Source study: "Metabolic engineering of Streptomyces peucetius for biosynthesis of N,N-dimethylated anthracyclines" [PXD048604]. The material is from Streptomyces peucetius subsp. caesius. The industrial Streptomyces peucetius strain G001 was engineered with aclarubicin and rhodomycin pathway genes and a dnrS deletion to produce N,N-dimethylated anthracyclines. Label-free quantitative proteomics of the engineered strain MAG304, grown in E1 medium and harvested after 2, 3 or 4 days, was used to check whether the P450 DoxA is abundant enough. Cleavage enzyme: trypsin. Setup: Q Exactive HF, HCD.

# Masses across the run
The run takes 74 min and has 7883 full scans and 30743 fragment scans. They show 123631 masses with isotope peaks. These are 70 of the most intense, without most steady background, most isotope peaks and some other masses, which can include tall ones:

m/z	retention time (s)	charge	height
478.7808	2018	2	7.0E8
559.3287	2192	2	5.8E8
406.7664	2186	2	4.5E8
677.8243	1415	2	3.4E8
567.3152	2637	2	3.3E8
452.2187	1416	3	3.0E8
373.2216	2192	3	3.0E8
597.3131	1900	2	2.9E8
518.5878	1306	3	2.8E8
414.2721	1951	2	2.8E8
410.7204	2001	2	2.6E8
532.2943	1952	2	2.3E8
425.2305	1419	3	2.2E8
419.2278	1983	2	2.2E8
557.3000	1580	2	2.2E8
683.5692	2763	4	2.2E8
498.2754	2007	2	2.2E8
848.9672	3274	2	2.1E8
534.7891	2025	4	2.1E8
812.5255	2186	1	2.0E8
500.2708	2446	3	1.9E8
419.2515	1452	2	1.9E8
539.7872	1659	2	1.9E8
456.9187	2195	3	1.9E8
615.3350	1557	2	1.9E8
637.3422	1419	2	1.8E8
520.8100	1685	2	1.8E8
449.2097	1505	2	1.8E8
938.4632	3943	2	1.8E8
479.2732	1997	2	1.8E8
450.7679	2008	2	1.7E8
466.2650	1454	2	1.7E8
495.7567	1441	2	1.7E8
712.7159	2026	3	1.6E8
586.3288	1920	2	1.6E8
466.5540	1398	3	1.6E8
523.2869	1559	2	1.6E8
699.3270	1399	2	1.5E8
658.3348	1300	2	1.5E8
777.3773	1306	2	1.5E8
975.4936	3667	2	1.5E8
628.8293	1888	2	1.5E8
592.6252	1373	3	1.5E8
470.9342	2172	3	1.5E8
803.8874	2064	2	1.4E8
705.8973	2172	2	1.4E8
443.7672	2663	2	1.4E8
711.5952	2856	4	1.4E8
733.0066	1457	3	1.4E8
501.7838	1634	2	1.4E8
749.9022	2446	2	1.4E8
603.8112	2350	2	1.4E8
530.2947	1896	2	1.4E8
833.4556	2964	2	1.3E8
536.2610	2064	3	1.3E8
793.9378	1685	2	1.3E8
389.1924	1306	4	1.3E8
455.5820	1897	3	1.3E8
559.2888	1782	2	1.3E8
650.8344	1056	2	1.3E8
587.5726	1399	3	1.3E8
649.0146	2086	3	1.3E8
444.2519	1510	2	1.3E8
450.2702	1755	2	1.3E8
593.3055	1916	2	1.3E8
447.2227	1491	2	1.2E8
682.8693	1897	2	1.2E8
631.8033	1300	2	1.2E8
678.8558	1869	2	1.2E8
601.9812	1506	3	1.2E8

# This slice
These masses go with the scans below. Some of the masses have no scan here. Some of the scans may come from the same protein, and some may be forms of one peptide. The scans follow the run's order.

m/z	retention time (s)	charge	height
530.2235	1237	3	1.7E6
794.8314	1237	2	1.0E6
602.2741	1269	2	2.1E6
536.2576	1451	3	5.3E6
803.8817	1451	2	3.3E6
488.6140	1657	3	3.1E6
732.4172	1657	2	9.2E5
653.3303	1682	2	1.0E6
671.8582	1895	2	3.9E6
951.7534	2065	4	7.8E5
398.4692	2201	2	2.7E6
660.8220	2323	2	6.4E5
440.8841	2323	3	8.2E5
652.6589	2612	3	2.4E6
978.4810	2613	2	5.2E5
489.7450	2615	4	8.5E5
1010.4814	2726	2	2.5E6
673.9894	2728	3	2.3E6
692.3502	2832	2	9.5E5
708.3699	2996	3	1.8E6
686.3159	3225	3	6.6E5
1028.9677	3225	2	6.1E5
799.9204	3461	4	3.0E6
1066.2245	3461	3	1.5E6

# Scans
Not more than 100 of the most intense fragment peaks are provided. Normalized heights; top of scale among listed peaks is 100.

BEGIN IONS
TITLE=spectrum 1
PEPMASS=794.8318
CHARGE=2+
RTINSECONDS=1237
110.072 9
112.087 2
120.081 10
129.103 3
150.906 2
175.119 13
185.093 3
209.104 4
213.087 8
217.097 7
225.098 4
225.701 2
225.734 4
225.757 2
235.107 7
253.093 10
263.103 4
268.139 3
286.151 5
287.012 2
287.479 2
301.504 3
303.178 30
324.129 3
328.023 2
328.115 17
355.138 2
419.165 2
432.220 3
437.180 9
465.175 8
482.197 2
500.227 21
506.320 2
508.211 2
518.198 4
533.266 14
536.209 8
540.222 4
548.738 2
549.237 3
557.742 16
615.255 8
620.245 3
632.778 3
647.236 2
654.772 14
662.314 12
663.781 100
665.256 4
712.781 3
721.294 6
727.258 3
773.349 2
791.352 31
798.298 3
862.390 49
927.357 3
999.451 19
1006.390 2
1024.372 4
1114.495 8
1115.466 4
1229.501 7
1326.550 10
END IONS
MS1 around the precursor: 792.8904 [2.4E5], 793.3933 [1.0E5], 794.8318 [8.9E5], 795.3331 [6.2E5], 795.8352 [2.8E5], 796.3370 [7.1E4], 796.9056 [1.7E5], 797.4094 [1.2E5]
Best match: FDPDDHAEETEQR [very high]
Annotated peaks: [(663.781, "y11^2+"), (862.390, "y7"), (791.352, "y6"), (303.178, "y2"), (500.227, "y8^2+"), (999.451, "y8"), (328.115, "DPD internal"), (557.742, "y9^2+"), (533.266, "y4"), (654.772, "y11-18^2+"), (175.119, "y1"), (662.314, "y5"), (253.093, "DH internal"), (1326.550, "y11"), (120.081, "immonium F"), (110.072, "immonium H"), (465.175, "PDDH internal"), (536.209, "PDDHA internal"), (213.087, "DP internal"), (615.255, "y10^2+"), (1229.501, "y10"), (235.107, "a2"), (721.294, "y12^2+"), (286.151, "y2-17"), (665.256, "PDDHAE internal"), (263.103, "b2"), (209.104, "HA internal"), (225.098, "DH-28 internal"), (324.129, "DHA internal"), (432.220, "y3"), (712.781, "y12-17^2+"), (549.237, "y9-18^2+ isotope"), (798.298, "b7"), (185.093, "DP-28 internal"), (112.087, "immonium R-17"), (548.738, "y9-18^2+"), (773.349, "y6-18")]

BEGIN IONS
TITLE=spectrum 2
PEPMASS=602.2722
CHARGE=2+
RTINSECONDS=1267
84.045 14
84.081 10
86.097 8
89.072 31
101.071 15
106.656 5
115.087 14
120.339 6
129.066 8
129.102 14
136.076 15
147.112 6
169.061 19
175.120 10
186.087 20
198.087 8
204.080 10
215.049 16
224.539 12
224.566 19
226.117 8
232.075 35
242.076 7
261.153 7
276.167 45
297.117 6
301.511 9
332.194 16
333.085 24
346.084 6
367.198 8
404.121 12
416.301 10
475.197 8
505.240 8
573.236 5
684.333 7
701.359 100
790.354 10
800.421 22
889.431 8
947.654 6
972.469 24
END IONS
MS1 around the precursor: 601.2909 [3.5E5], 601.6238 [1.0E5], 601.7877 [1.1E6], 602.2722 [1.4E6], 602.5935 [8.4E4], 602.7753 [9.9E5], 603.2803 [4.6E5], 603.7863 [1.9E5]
Best match: AC(cam)GDVPVNDTR [high]
Annotated peaks: [(701.359, "y6"), (276.167, "y2"), (232.075, "b2"), (333.085, "C(cam)GD internal"), (972.469, "y9"), (800.421, "y7"), (404.121, "b4"), (204.080, "a2"), (175.120, "y1"), (505.240, "y4"), (684.333, "y6-17")]

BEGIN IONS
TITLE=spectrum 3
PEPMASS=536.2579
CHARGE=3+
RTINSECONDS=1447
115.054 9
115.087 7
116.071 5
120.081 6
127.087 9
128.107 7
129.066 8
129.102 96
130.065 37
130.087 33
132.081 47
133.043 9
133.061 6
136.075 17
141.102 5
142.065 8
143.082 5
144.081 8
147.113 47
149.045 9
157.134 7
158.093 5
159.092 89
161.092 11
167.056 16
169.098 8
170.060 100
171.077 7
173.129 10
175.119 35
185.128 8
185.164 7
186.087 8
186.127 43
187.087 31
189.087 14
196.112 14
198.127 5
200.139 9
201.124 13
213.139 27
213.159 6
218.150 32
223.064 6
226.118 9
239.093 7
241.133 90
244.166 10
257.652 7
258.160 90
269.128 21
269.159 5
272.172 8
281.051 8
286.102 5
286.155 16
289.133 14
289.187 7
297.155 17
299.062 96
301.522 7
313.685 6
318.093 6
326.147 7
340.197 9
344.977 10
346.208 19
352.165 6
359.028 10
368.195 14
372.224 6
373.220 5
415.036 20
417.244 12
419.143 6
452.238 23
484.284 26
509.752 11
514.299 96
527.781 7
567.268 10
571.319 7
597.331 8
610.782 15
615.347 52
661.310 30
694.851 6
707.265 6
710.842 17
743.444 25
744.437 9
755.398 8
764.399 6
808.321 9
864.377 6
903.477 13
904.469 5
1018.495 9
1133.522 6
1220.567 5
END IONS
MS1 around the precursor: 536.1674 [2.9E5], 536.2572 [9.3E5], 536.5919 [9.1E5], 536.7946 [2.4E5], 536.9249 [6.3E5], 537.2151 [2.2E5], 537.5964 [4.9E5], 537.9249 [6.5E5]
Best match: WVTSDDC(cam)KTPAGAAK [very high]
Annotated peaks: [(129.102, "y1-18"), (514.299, "y6"), (258.160, "a2"), (159.092, "immonium W"), (615.347, "y7"), (147.113, "y1"), (130.087, "y1-17"), (218.150, "y2"), (661.310, "y13^2+"), (743.444, "y8"), (452.238, "y9^2+"), (346.208, "y4"), (710.842, "y14^2+"), (297.155, "PAGA internal"), (286.155, "b2"), (610.782, "y12^2+"), (368.195, "PAGAA internal"), (903.477, "y9"), (201.124, "y2-17"), (417.244, "y5"), (509.752, "y10^2+"), (567.268, "y11^2+"), (1018.495, "y10"), (226.118, "PAG internal"), (133.043, "immonium C(cam)"), (200.139, "y2-18"), (597.331, "y7-18"), (289.187, "y3"), (257.652, "y6^2+"), (318.093, "SDD internal"), (419.143, "TSDD internal"), (372.224, "y8^2+"), (1133.522, "y11"), (1220.567, "y12")]

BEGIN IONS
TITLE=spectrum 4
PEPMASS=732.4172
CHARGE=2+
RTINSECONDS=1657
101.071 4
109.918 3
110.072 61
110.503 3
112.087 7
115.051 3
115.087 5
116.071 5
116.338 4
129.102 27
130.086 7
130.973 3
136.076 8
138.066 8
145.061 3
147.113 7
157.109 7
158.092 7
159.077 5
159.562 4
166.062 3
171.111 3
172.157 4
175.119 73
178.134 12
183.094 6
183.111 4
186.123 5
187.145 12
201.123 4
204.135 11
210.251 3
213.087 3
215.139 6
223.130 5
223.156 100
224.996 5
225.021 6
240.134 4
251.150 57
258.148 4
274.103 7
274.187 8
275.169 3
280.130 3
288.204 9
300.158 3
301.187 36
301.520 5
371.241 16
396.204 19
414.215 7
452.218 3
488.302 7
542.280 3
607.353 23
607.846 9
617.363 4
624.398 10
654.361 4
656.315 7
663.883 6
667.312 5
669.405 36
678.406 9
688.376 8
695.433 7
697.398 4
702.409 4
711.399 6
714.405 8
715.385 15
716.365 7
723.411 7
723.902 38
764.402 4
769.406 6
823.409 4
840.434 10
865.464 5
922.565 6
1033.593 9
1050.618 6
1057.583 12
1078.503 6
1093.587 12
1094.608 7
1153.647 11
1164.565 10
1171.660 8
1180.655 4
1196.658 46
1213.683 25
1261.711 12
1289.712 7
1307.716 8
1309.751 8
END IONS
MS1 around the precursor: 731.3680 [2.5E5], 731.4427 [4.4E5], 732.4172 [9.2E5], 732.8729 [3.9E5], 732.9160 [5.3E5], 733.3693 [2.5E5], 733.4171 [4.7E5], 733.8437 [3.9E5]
Best match: HIYQNLAPRPVR [very high]
Protein: Aldehyde dehydrogenase family protein (OGH68_22445, A0ABY6IAE3)
Annotated peaks: [(223.156, "a2"), (175.119, "y1"), (110.072, "immonium H"), (251.150, "b2"), (1196.658, "y10-17"), (723.902, "prec-17^2+"), (1213.683, "y10"), (607.353, "y10^2+"), (396.204, "b3-18"), (371.241, "y3"), (1093.587, "b9"), (1261.711, "a11"), (624.398, "y5"), (840.434, "b7"), (678.406, "y6-17"), (1033.593, "y9-17"), (136.076, "immonium Y"), (1309.751, "y11-17"), (274.187, "y2"), (157.109, "y1-18"), (723.411, "prec-18^2+"), (158.092, "y1-17"), (1289.712, "b11"), (112.087, "immonium R-17"), (695.433, "y6"), (656.315, "b5"), (414.215, "b3"), (922.565, "y8"), (1050.618, "y9"), (663.883, "y11^2+"), (769.406, "b6"), (823.409, "b7-17"), (101.071, "immonium Q"), (542.280, "b4")]

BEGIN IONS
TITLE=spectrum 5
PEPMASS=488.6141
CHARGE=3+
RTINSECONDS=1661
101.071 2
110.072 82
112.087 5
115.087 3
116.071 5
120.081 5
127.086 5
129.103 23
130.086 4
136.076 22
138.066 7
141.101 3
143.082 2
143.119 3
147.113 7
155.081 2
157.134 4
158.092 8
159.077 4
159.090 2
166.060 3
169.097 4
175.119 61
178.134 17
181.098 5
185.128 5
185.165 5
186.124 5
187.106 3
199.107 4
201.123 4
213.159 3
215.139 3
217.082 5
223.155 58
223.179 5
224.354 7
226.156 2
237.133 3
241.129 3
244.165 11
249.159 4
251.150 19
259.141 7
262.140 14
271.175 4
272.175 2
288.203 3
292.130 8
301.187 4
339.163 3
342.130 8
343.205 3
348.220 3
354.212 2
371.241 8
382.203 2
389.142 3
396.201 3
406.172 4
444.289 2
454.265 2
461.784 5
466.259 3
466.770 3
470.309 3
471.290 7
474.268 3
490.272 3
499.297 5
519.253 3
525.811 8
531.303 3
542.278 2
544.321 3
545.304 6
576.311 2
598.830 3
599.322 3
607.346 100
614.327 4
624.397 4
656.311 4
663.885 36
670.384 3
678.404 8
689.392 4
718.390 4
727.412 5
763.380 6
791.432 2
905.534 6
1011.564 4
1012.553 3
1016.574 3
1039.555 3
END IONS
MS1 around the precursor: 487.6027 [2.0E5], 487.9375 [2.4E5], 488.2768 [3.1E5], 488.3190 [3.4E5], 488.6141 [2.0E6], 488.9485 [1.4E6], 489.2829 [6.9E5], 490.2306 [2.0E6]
The same neutral mass as scan 4, at another charge and at about the same time. Recurring here: that scan's b2, b4, b5, y1, y3, y5, y10^2+ and y11^2+.
Best match: HIYQNLAPRPVR [very high]
Protein: Aldehyde dehydrogenase family protein (OGH68_22445, A0ABY6IAE3)
Annotated peaks: [(607.346, "y10^2+"), (110.072, "immonium H"), (175.119, "y1"), (223.155, "a2"), (663.885, "y11^2+"), (136.076, "immonium Y"), (251.150, "b2"), (678.404, "y6-17"), (292.130, "YQ internal"), (525.811, "y9^2+"), (371.241, "y3"), (158.092, "y1-17"), (905.534, "y8-17"), (461.784, "y8^2+"), (112.087, "immonium R-17"), (185.128, "LA internal"), (186.124, "y3^2+"), (624.397, "y5"), (656.311, "b5"), (169.097, "AP internal"), (157.134, "LA-28 internal"), (406.172, "YQN internal"), (598.830, "y10-17^2+"), (141.101, "AP-28 internal"), (348.220, "y6^2+"), (396.201, "b3-18"), (354.212, "y3-17"), (542.278, "b4"), (101.071, "immonium Q")]

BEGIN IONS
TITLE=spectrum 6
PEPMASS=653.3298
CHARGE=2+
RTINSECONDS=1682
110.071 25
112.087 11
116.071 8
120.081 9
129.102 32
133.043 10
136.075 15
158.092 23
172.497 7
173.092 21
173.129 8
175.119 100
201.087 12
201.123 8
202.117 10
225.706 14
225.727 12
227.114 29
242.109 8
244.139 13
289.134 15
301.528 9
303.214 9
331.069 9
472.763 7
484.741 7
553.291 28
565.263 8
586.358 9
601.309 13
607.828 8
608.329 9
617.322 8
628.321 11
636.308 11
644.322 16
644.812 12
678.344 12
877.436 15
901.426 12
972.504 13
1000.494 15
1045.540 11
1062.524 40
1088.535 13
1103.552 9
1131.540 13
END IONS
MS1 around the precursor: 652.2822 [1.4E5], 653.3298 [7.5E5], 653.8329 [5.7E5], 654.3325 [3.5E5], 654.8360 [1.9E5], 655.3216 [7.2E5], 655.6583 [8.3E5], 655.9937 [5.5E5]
Best match: SRGGAAQLC(cam)VMR [very high]
Annotated peaks: [(175.119, "y1"), (1062.524, "y10"), (227.114, "b2-17"), (158.092, "y1-17"), (644.322, "prec-18^2+"), (877.436, "y7"), (289.134, "y2-17"), (1000.494, "b10"), (601.309, "y11-17^2+"), (244.139, "b2"), (1131.540, "b11"), (972.504, "a10"), (678.344, "y5"), (644.812, "prec-17^2+"), (901.426, "b9"), (628.321, "b7"), (112.087, "immonium R-17"), (133.043, "immonium C(cam)"), (1103.552, "a11"), (565.263, "y4")]

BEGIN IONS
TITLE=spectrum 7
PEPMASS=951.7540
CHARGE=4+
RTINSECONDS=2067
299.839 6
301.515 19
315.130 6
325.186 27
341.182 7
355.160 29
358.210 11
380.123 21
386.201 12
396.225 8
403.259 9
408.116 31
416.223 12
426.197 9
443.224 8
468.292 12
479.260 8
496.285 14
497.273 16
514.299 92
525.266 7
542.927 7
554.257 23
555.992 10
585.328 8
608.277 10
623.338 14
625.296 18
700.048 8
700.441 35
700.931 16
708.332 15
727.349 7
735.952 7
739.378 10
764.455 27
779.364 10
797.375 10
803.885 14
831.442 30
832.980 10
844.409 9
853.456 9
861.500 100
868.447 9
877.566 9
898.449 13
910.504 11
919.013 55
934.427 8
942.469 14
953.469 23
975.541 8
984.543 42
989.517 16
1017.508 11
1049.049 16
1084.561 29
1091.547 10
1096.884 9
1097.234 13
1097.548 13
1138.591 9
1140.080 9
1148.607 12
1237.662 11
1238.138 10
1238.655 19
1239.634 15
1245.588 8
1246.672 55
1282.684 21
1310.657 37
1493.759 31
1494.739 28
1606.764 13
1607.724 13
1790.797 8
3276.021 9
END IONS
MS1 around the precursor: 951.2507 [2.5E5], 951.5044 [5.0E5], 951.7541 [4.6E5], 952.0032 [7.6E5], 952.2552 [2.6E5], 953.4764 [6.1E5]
Best match: KQTGVPEQAQATAPVQAEMN(deam)GHGAPTAPRPLAKPPVR isolated at M+2 [high]
Annotated peaks: [(861.500, "y17^2+"), (514.299, "b5"), (919.013, "y18^2+"), (1246.672, "y24^2+"), (984.543, "y19^2+"), (1310.657, "b13"), (700.441, "y13^2+"), (831.442, "y24^3+"), (355.160, "PEQ internal"), (1084.561, "y21^2+"), (325.186, "PVQ internal"), (764.455, "y15^2+"), (554.257, "PEQAQ internal"), (1282.684, "a13"), (625.296, "PEQAQA internal"), (1049.049, "y20^2+"), (497.273, "b5-17"), (1239.634, "b12"), (496.285, "b5-18"), (468.292, "y4"), (1148.607, "y22^2+"), (386.201, "QTGV internal"), (910.504, "y18-17^2+"), (358.210, "b3"), (1237.662, "y24-18^2+"), (1238.138, "y24-17^2+"), (832.980, "y16^2+"), (1138.591, "b11"), (853.456, "b17^2+"), (1096.884, "y32^3+"), (426.197, "PEQA internal"), (868.447, "b8"), (877.566, "y8"), (1140.080, "y22-17^2+"), (975.541, "y19-18^2+"), (396.225, "APVQ internal"), (735.952, "y14^2+"), (341.182, "b3-17"), (525.266, "b10-18^2+")]

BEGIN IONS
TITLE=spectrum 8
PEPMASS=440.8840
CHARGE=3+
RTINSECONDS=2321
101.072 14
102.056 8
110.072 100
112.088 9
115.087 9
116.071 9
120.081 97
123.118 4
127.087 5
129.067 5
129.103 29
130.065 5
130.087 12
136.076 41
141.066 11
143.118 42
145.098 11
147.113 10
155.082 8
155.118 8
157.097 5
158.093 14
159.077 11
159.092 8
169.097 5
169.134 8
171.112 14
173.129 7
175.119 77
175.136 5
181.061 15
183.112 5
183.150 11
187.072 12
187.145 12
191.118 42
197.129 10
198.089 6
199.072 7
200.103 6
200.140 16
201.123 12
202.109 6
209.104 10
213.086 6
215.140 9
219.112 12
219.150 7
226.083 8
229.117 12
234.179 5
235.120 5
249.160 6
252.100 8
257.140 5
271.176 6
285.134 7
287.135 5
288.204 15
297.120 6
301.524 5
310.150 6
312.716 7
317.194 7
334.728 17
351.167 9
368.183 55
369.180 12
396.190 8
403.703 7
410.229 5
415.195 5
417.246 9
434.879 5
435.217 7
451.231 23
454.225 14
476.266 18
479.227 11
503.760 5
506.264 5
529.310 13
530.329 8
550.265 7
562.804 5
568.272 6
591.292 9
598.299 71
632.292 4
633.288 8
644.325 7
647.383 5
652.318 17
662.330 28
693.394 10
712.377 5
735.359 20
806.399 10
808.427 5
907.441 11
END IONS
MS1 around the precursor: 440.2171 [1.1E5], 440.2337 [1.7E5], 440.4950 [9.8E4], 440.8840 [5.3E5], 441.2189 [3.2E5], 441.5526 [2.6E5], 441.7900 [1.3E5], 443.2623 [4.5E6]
Best match: QDAVTAHFFER [very high]
Annotated peaks: [(110.072, "immonium H"), (120.081, "immonium F"), (175.119, "y1"), (598.299, "y4"), (368.183, "y5^2+"), (143.118, "AV-28 internal"), (451.231, "y3"), (735.359, "y5"), (101.072, "a1"), (171.112, "AV internal"), (454.225, "y7^2+"), (158.093, "y1-17"), (201.123, "VT internal"), (907.441, "y7"), (209.104, "AH internal"), (806.399, "y6"), (112.088, "immonium R-17"), (396.190, "b4-18"), (226.083, "b2-18"), (102.056, "immonium E"), (173.129, "VT-28 internal"), (285.134, "HF internal"), (435.217, "prec-18^3+ isotope"), (403.703, "y6^2+"), (310.150, "TAH internal"), (297.120, "b3-18"), (568.272, "b6-18"), (257.140, "HF-28 internal"), (434.879, "prec-18^3+"), (287.135, "a3"), (183.112, "VT-18 internal"), (503.760, "y8^2+")]
Looks chimeric with: ADYLELR/2 at m/z 440.23, with b2 187.072, y2 288.204, y3 417.246, y4 530.329, y5 693.394, y6 808.427

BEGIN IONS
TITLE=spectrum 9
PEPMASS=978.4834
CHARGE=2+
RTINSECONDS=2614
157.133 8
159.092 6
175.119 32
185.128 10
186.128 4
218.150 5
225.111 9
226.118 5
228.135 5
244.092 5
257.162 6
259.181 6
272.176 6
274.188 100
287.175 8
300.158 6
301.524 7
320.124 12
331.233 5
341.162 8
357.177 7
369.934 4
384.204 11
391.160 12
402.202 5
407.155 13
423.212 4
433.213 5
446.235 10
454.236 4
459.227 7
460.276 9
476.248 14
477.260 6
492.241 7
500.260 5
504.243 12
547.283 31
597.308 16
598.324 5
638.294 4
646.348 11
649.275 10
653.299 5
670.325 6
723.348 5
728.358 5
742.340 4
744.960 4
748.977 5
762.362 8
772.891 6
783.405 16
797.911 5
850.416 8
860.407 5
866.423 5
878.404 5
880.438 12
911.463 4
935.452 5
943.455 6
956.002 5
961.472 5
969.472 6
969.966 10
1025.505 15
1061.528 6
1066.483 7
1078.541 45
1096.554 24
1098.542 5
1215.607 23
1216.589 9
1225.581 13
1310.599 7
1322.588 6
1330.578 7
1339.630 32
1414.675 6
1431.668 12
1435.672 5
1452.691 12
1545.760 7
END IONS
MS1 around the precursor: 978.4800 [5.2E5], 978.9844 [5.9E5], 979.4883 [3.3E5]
Best match: APGWLTDHPTPWPHSTR [very high]
Annotated peaks: [(1078.541, "y9"), (175.119, "y1"), (1215.607, "y10"), (597.308, "y5"), (783.405, "y6"), (1431.668, "y12"), (880.438, "y7"), (969.966, "prec-17^2+"), (341.162, "PGW internal"), (850.416, "a8"), (159.092, "immonium W"), (969.472, "prec-18^2+"), (1061.528, "y9-17"), (772.891, "y13^2+"), (1414.675, "y12-17"), (878.404, "b8"), (860.407, "b8-18"), (226.118, "b3"), (500.260, "y4"), (723.348, "b7-18")]

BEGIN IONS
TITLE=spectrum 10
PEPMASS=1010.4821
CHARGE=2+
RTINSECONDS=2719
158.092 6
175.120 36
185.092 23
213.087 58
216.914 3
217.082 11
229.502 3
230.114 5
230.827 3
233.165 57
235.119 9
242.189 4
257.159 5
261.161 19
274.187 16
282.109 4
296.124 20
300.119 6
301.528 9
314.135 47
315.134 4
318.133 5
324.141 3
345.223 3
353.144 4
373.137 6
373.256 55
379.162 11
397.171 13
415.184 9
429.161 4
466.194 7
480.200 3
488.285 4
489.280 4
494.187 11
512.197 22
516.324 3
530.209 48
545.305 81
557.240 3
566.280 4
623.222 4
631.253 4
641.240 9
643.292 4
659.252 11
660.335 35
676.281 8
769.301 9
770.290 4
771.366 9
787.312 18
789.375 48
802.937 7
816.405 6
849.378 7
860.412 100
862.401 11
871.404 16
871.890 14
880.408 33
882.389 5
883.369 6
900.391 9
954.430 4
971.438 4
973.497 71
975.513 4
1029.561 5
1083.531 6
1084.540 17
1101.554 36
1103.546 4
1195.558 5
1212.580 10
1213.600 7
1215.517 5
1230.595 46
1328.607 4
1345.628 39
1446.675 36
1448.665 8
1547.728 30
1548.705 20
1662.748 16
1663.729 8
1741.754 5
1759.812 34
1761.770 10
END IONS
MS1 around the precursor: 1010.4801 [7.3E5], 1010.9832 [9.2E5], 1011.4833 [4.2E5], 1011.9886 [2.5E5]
Best match: FLPDTTDEQLAEDGDVVR [very high]
Annotated peaks: [(860.412, "y8"), (545.305, "y5"), (973.497, "y9"), (213.087, "PD internal"), (233.165, "a2"), (373.256, "y3"), (530.209, "PDTTD internal"), (789.375, "y7"), (314.135, "PDT internal"), (1230.595, "y11"), (1345.628, "y12"), (1101.554, "y10"), (175.120, "y1"), (1446.675, "y13"), (660.335, "y6"), (1759.812, "y16"), (880.408, "y16^2+"), (1547.728, "y14"), (185.092, "PD-28 internal"), (296.124, "PDT-18 internal"), (261.161, "b2"), (1084.540, "y10-17"), (1662.748, "y15"), (274.187, "y2"), (871.404, "y16-18^2+"), (871.890, "y16-17^2+"), (217.082, "DT internal"), (659.252, "PDTTDE internal"), (1212.580, "y11-18"), (415.184, "PDTT internal"), (771.366, "y7-18"), (373.137, "DEQ internal"), (300.119, "DTT-18 internal"), (158.092, "y1-17"), (257.159, "y2-17"), (318.133, "DTT internal"), (1328.607, "y12-17"), (488.285, "y4")]

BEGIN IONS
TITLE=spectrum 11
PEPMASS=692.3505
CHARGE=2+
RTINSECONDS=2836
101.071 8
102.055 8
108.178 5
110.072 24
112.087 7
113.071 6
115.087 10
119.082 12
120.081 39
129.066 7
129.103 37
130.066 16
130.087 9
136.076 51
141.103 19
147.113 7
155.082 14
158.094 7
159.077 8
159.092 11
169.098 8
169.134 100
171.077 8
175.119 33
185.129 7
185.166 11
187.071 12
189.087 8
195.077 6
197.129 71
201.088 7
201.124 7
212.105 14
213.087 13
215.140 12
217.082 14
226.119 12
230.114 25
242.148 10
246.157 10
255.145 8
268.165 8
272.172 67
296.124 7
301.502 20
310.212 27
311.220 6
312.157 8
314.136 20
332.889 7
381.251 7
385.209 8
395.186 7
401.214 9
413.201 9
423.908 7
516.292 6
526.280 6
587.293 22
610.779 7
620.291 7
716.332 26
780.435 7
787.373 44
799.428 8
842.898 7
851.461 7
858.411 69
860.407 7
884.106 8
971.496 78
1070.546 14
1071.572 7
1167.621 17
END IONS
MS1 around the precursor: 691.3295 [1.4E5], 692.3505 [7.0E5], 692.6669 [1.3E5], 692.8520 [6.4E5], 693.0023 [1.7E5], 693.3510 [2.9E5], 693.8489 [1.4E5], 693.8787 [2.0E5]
Best match: TDPVLAAEWEPR [very high]
Annotated peaks: [(971.496, "y8"), (858.411, "y7"), (272.172, "y2"), (787.373, "y6"), (175.119, "y1"), (310.212, "PVL internal"), (716.332, "y5"), (587.293, "y4"), (314.136, "b3"), (1167.621, "y10"), (217.082, "b2"), (159.092, "immonium W"), (413.201, "b4"), (401.214, "y3"), (255.145, "y2-17"), (189.087, "a2"), (312.157, "DPV internal"), (385.209, "a4"), (102.055, "immonium E"), (296.124, "b3-18"), (158.094, "y1-17"), (381.251, "PVLA internal"), (112.087, "immonium R-17"), (526.280, "b5")]

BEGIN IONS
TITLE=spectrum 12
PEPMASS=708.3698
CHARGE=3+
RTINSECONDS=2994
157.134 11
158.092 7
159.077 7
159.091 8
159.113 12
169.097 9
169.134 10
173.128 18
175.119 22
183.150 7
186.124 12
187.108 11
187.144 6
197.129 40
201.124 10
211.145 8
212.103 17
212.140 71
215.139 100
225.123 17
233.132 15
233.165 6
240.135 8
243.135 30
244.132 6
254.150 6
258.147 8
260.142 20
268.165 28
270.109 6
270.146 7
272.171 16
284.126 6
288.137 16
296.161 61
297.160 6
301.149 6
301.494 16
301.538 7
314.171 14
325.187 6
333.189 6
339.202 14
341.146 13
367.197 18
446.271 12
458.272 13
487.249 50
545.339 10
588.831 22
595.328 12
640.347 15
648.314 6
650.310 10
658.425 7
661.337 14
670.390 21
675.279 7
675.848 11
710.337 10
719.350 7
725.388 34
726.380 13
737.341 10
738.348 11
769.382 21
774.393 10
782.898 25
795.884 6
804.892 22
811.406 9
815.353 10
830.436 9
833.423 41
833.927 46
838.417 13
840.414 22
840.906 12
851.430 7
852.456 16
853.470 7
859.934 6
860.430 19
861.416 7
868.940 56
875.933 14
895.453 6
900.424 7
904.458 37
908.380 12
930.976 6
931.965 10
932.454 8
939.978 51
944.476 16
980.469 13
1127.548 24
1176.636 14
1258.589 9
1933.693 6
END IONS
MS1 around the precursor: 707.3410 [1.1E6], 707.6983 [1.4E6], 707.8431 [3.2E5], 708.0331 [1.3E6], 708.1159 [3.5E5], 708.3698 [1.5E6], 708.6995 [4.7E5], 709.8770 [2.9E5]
Best match: ELAAATDVAGLRDAMFRGEK isolated at M+2 [high]
Annotated peaks: [(215.139, "a2"), (296.161, "b3-18"), (868.940, "y16^2+"), (939.978, "y18^2+"), (833.927, "y15^2+ isotope"), (833.423, "y15^2+"), (904.458, "y17^2+"), (725.388, "y13^2+"), (243.135, "b2"), (782.898, "y14^2+"), (860.430, "y16-17^2+"), (367.197, "b4-18"), (225.123, "b2-18"), (314.171, "b3"), (838.417, "y7"), (675.848, "y12^2+"), (258.147, "y2-18"), (930.976, "y18-18^2+"), (895.453, "y17-18^2+"), (859.934, "y16-18^2+")]

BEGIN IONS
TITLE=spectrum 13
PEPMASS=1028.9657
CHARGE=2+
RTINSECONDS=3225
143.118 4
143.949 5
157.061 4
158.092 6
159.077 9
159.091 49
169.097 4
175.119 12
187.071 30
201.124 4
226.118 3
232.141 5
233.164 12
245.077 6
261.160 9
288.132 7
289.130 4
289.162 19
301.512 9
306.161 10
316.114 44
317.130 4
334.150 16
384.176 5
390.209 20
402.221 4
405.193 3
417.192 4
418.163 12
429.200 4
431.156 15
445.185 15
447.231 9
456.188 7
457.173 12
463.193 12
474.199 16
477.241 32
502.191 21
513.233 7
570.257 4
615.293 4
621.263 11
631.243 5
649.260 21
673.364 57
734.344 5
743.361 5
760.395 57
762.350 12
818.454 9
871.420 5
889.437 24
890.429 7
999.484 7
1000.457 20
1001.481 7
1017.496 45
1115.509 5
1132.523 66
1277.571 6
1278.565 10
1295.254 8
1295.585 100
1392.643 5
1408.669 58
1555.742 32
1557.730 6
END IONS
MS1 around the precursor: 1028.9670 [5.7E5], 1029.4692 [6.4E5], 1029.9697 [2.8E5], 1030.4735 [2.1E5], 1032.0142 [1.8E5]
Best match: ADEWFLYDQESPVSTGGR [very high]
Annotated peaks: [(1295.585, "y12"), (1132.523, "y11"), (1408.669, "y13"), (673.364, "y7"), (760.395, "y8"), (159.091, "immonium W"), (1017.496, "y10"), (316.114, "b3"), (477.241, "y5"), (1555.742, "y14"), (187.071, "b2"), (889.437, "y9"), (502.191, "b4"), (649.260, "b5"), (390.209, "y4"), (289.162, "y3"), (474.199, "a4"), (431.156, "DEW internal"), (762.350, "b6"), (233.164, "FL-28 internal"), (175.119, "y1"), (621.263, "a5"), (1278.565, "y12-17"), (159.077, "a2"), (261.160, "FL internal"), (999.484, "y10-18"), (1277.571, "y12-18"), (245.077, "DE internal"), (158.092, "y1-17"), (232.141, "y2"), (743.361, "y8-17"), (871.420, "y15^2+")]

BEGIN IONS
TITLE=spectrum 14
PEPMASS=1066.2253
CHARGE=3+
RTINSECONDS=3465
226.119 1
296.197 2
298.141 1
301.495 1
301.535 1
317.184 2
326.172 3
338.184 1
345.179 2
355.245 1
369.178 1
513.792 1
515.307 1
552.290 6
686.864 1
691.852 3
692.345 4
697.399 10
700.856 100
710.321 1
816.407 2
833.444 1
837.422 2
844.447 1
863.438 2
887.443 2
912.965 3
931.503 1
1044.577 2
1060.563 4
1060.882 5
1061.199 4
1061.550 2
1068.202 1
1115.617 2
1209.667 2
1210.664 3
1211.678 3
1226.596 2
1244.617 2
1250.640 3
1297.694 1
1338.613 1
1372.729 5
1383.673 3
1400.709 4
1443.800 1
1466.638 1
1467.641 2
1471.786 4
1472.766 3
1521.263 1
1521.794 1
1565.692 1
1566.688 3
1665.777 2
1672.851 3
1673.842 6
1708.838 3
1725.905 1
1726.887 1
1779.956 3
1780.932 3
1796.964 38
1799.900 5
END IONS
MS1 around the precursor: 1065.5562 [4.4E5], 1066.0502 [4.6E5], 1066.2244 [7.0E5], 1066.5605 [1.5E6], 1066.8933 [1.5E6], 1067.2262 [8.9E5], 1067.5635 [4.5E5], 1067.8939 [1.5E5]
Best match: RVVLNDFSLAQEVPLDPAEAQAGFNPSRR [high]
Annotated peaks: [(700.856, "y13^2+"), (1796.964, "b16"), (697.399, "b6"), (552.290, "y10^2+"), (1372.729, "b12"), (692.345, "y13-17^2+"), (1471.786, "b13"), (1060.563, "prec-17^3+"), (1400.709, "y13"), (1779.956, "b16-17"), (326.172, "EVP internal"), (1250.640, "y23^2+"), (912.965, "y17^2+"), (1708.838, "y16-17"), (1383.673, "y13-17"), (691.852, "y13-18^2+"), (1044.577, "b9"), (887.443, "y8-17"), (1115.617, "b10"), (863.438, "y16^2+"), (816.407, "y7-17"), (931.503, "b8"), (513.792, "b9-18^2+"), (515.307, "y4"), (355.245, "b3"), (833.444, "y7"), (298.141, "PAE internal"), (369.178, "PAEA internal"), (686.864, "b12^2+"), (1443.800, "a13")]

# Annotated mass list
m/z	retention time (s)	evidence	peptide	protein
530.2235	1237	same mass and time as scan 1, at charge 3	FDPDDHAEETEQR	-
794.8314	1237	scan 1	FDPDDHAEETEQR	-
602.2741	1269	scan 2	AC(cam)GDVPVNDTR	-
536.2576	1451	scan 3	WVTSDDC(cam)KTPAGAAK	-
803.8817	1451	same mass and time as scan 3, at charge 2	WVTSDDC(cam)KTPAGAAK	-
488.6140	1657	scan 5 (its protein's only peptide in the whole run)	HIYQNLAPRPVR	Aldehyde dehydrogenase family protein (A0ABY6IAE3) (rests on one peptide)
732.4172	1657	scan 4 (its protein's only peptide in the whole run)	HIYQNLAPRPVR	Aldehyde dehydrogenase family protein (A0ABY6IAE3) (rests on one peptide)
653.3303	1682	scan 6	SRGGAAQLC(cam)VMR	-
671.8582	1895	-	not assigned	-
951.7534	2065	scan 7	KQTGVPEQAQATAPVQAEMN(deam)GHGAPTAPRPLAKPPVR isolated at M+2	-
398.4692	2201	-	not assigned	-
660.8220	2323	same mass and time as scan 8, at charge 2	QDAVTAHFFER	-
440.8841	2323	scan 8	QDAVTAHFFER	-
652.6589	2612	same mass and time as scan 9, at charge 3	APGWLTDHPTPWPHSTR	-
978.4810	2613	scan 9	APGWLTDHPTPWPHSTR	-
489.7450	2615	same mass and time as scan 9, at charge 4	APGWLTDHPTPWPHSTR	-
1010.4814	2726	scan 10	FLPDTTDEQLAEDGDVVR	-
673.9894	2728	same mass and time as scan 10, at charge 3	FLPDTTDEQLAEDGDVVR	-
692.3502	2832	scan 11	TDPVLAAEWEPR	-
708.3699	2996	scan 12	ELAAATDVAGLRDAMFRGEK isolated at M+2	-
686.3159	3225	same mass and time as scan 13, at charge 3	ADEWFLYDQESPVSTGGR	-
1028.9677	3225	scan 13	ADEWFLYDQESPVSTGGR	-
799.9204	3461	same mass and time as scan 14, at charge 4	RVVLNDFSLAQEVPLDPAEAQAGFNPSRR	-
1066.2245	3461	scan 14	RVVLNDFSLAQEVPLDPAEAQAGFNPSRR	-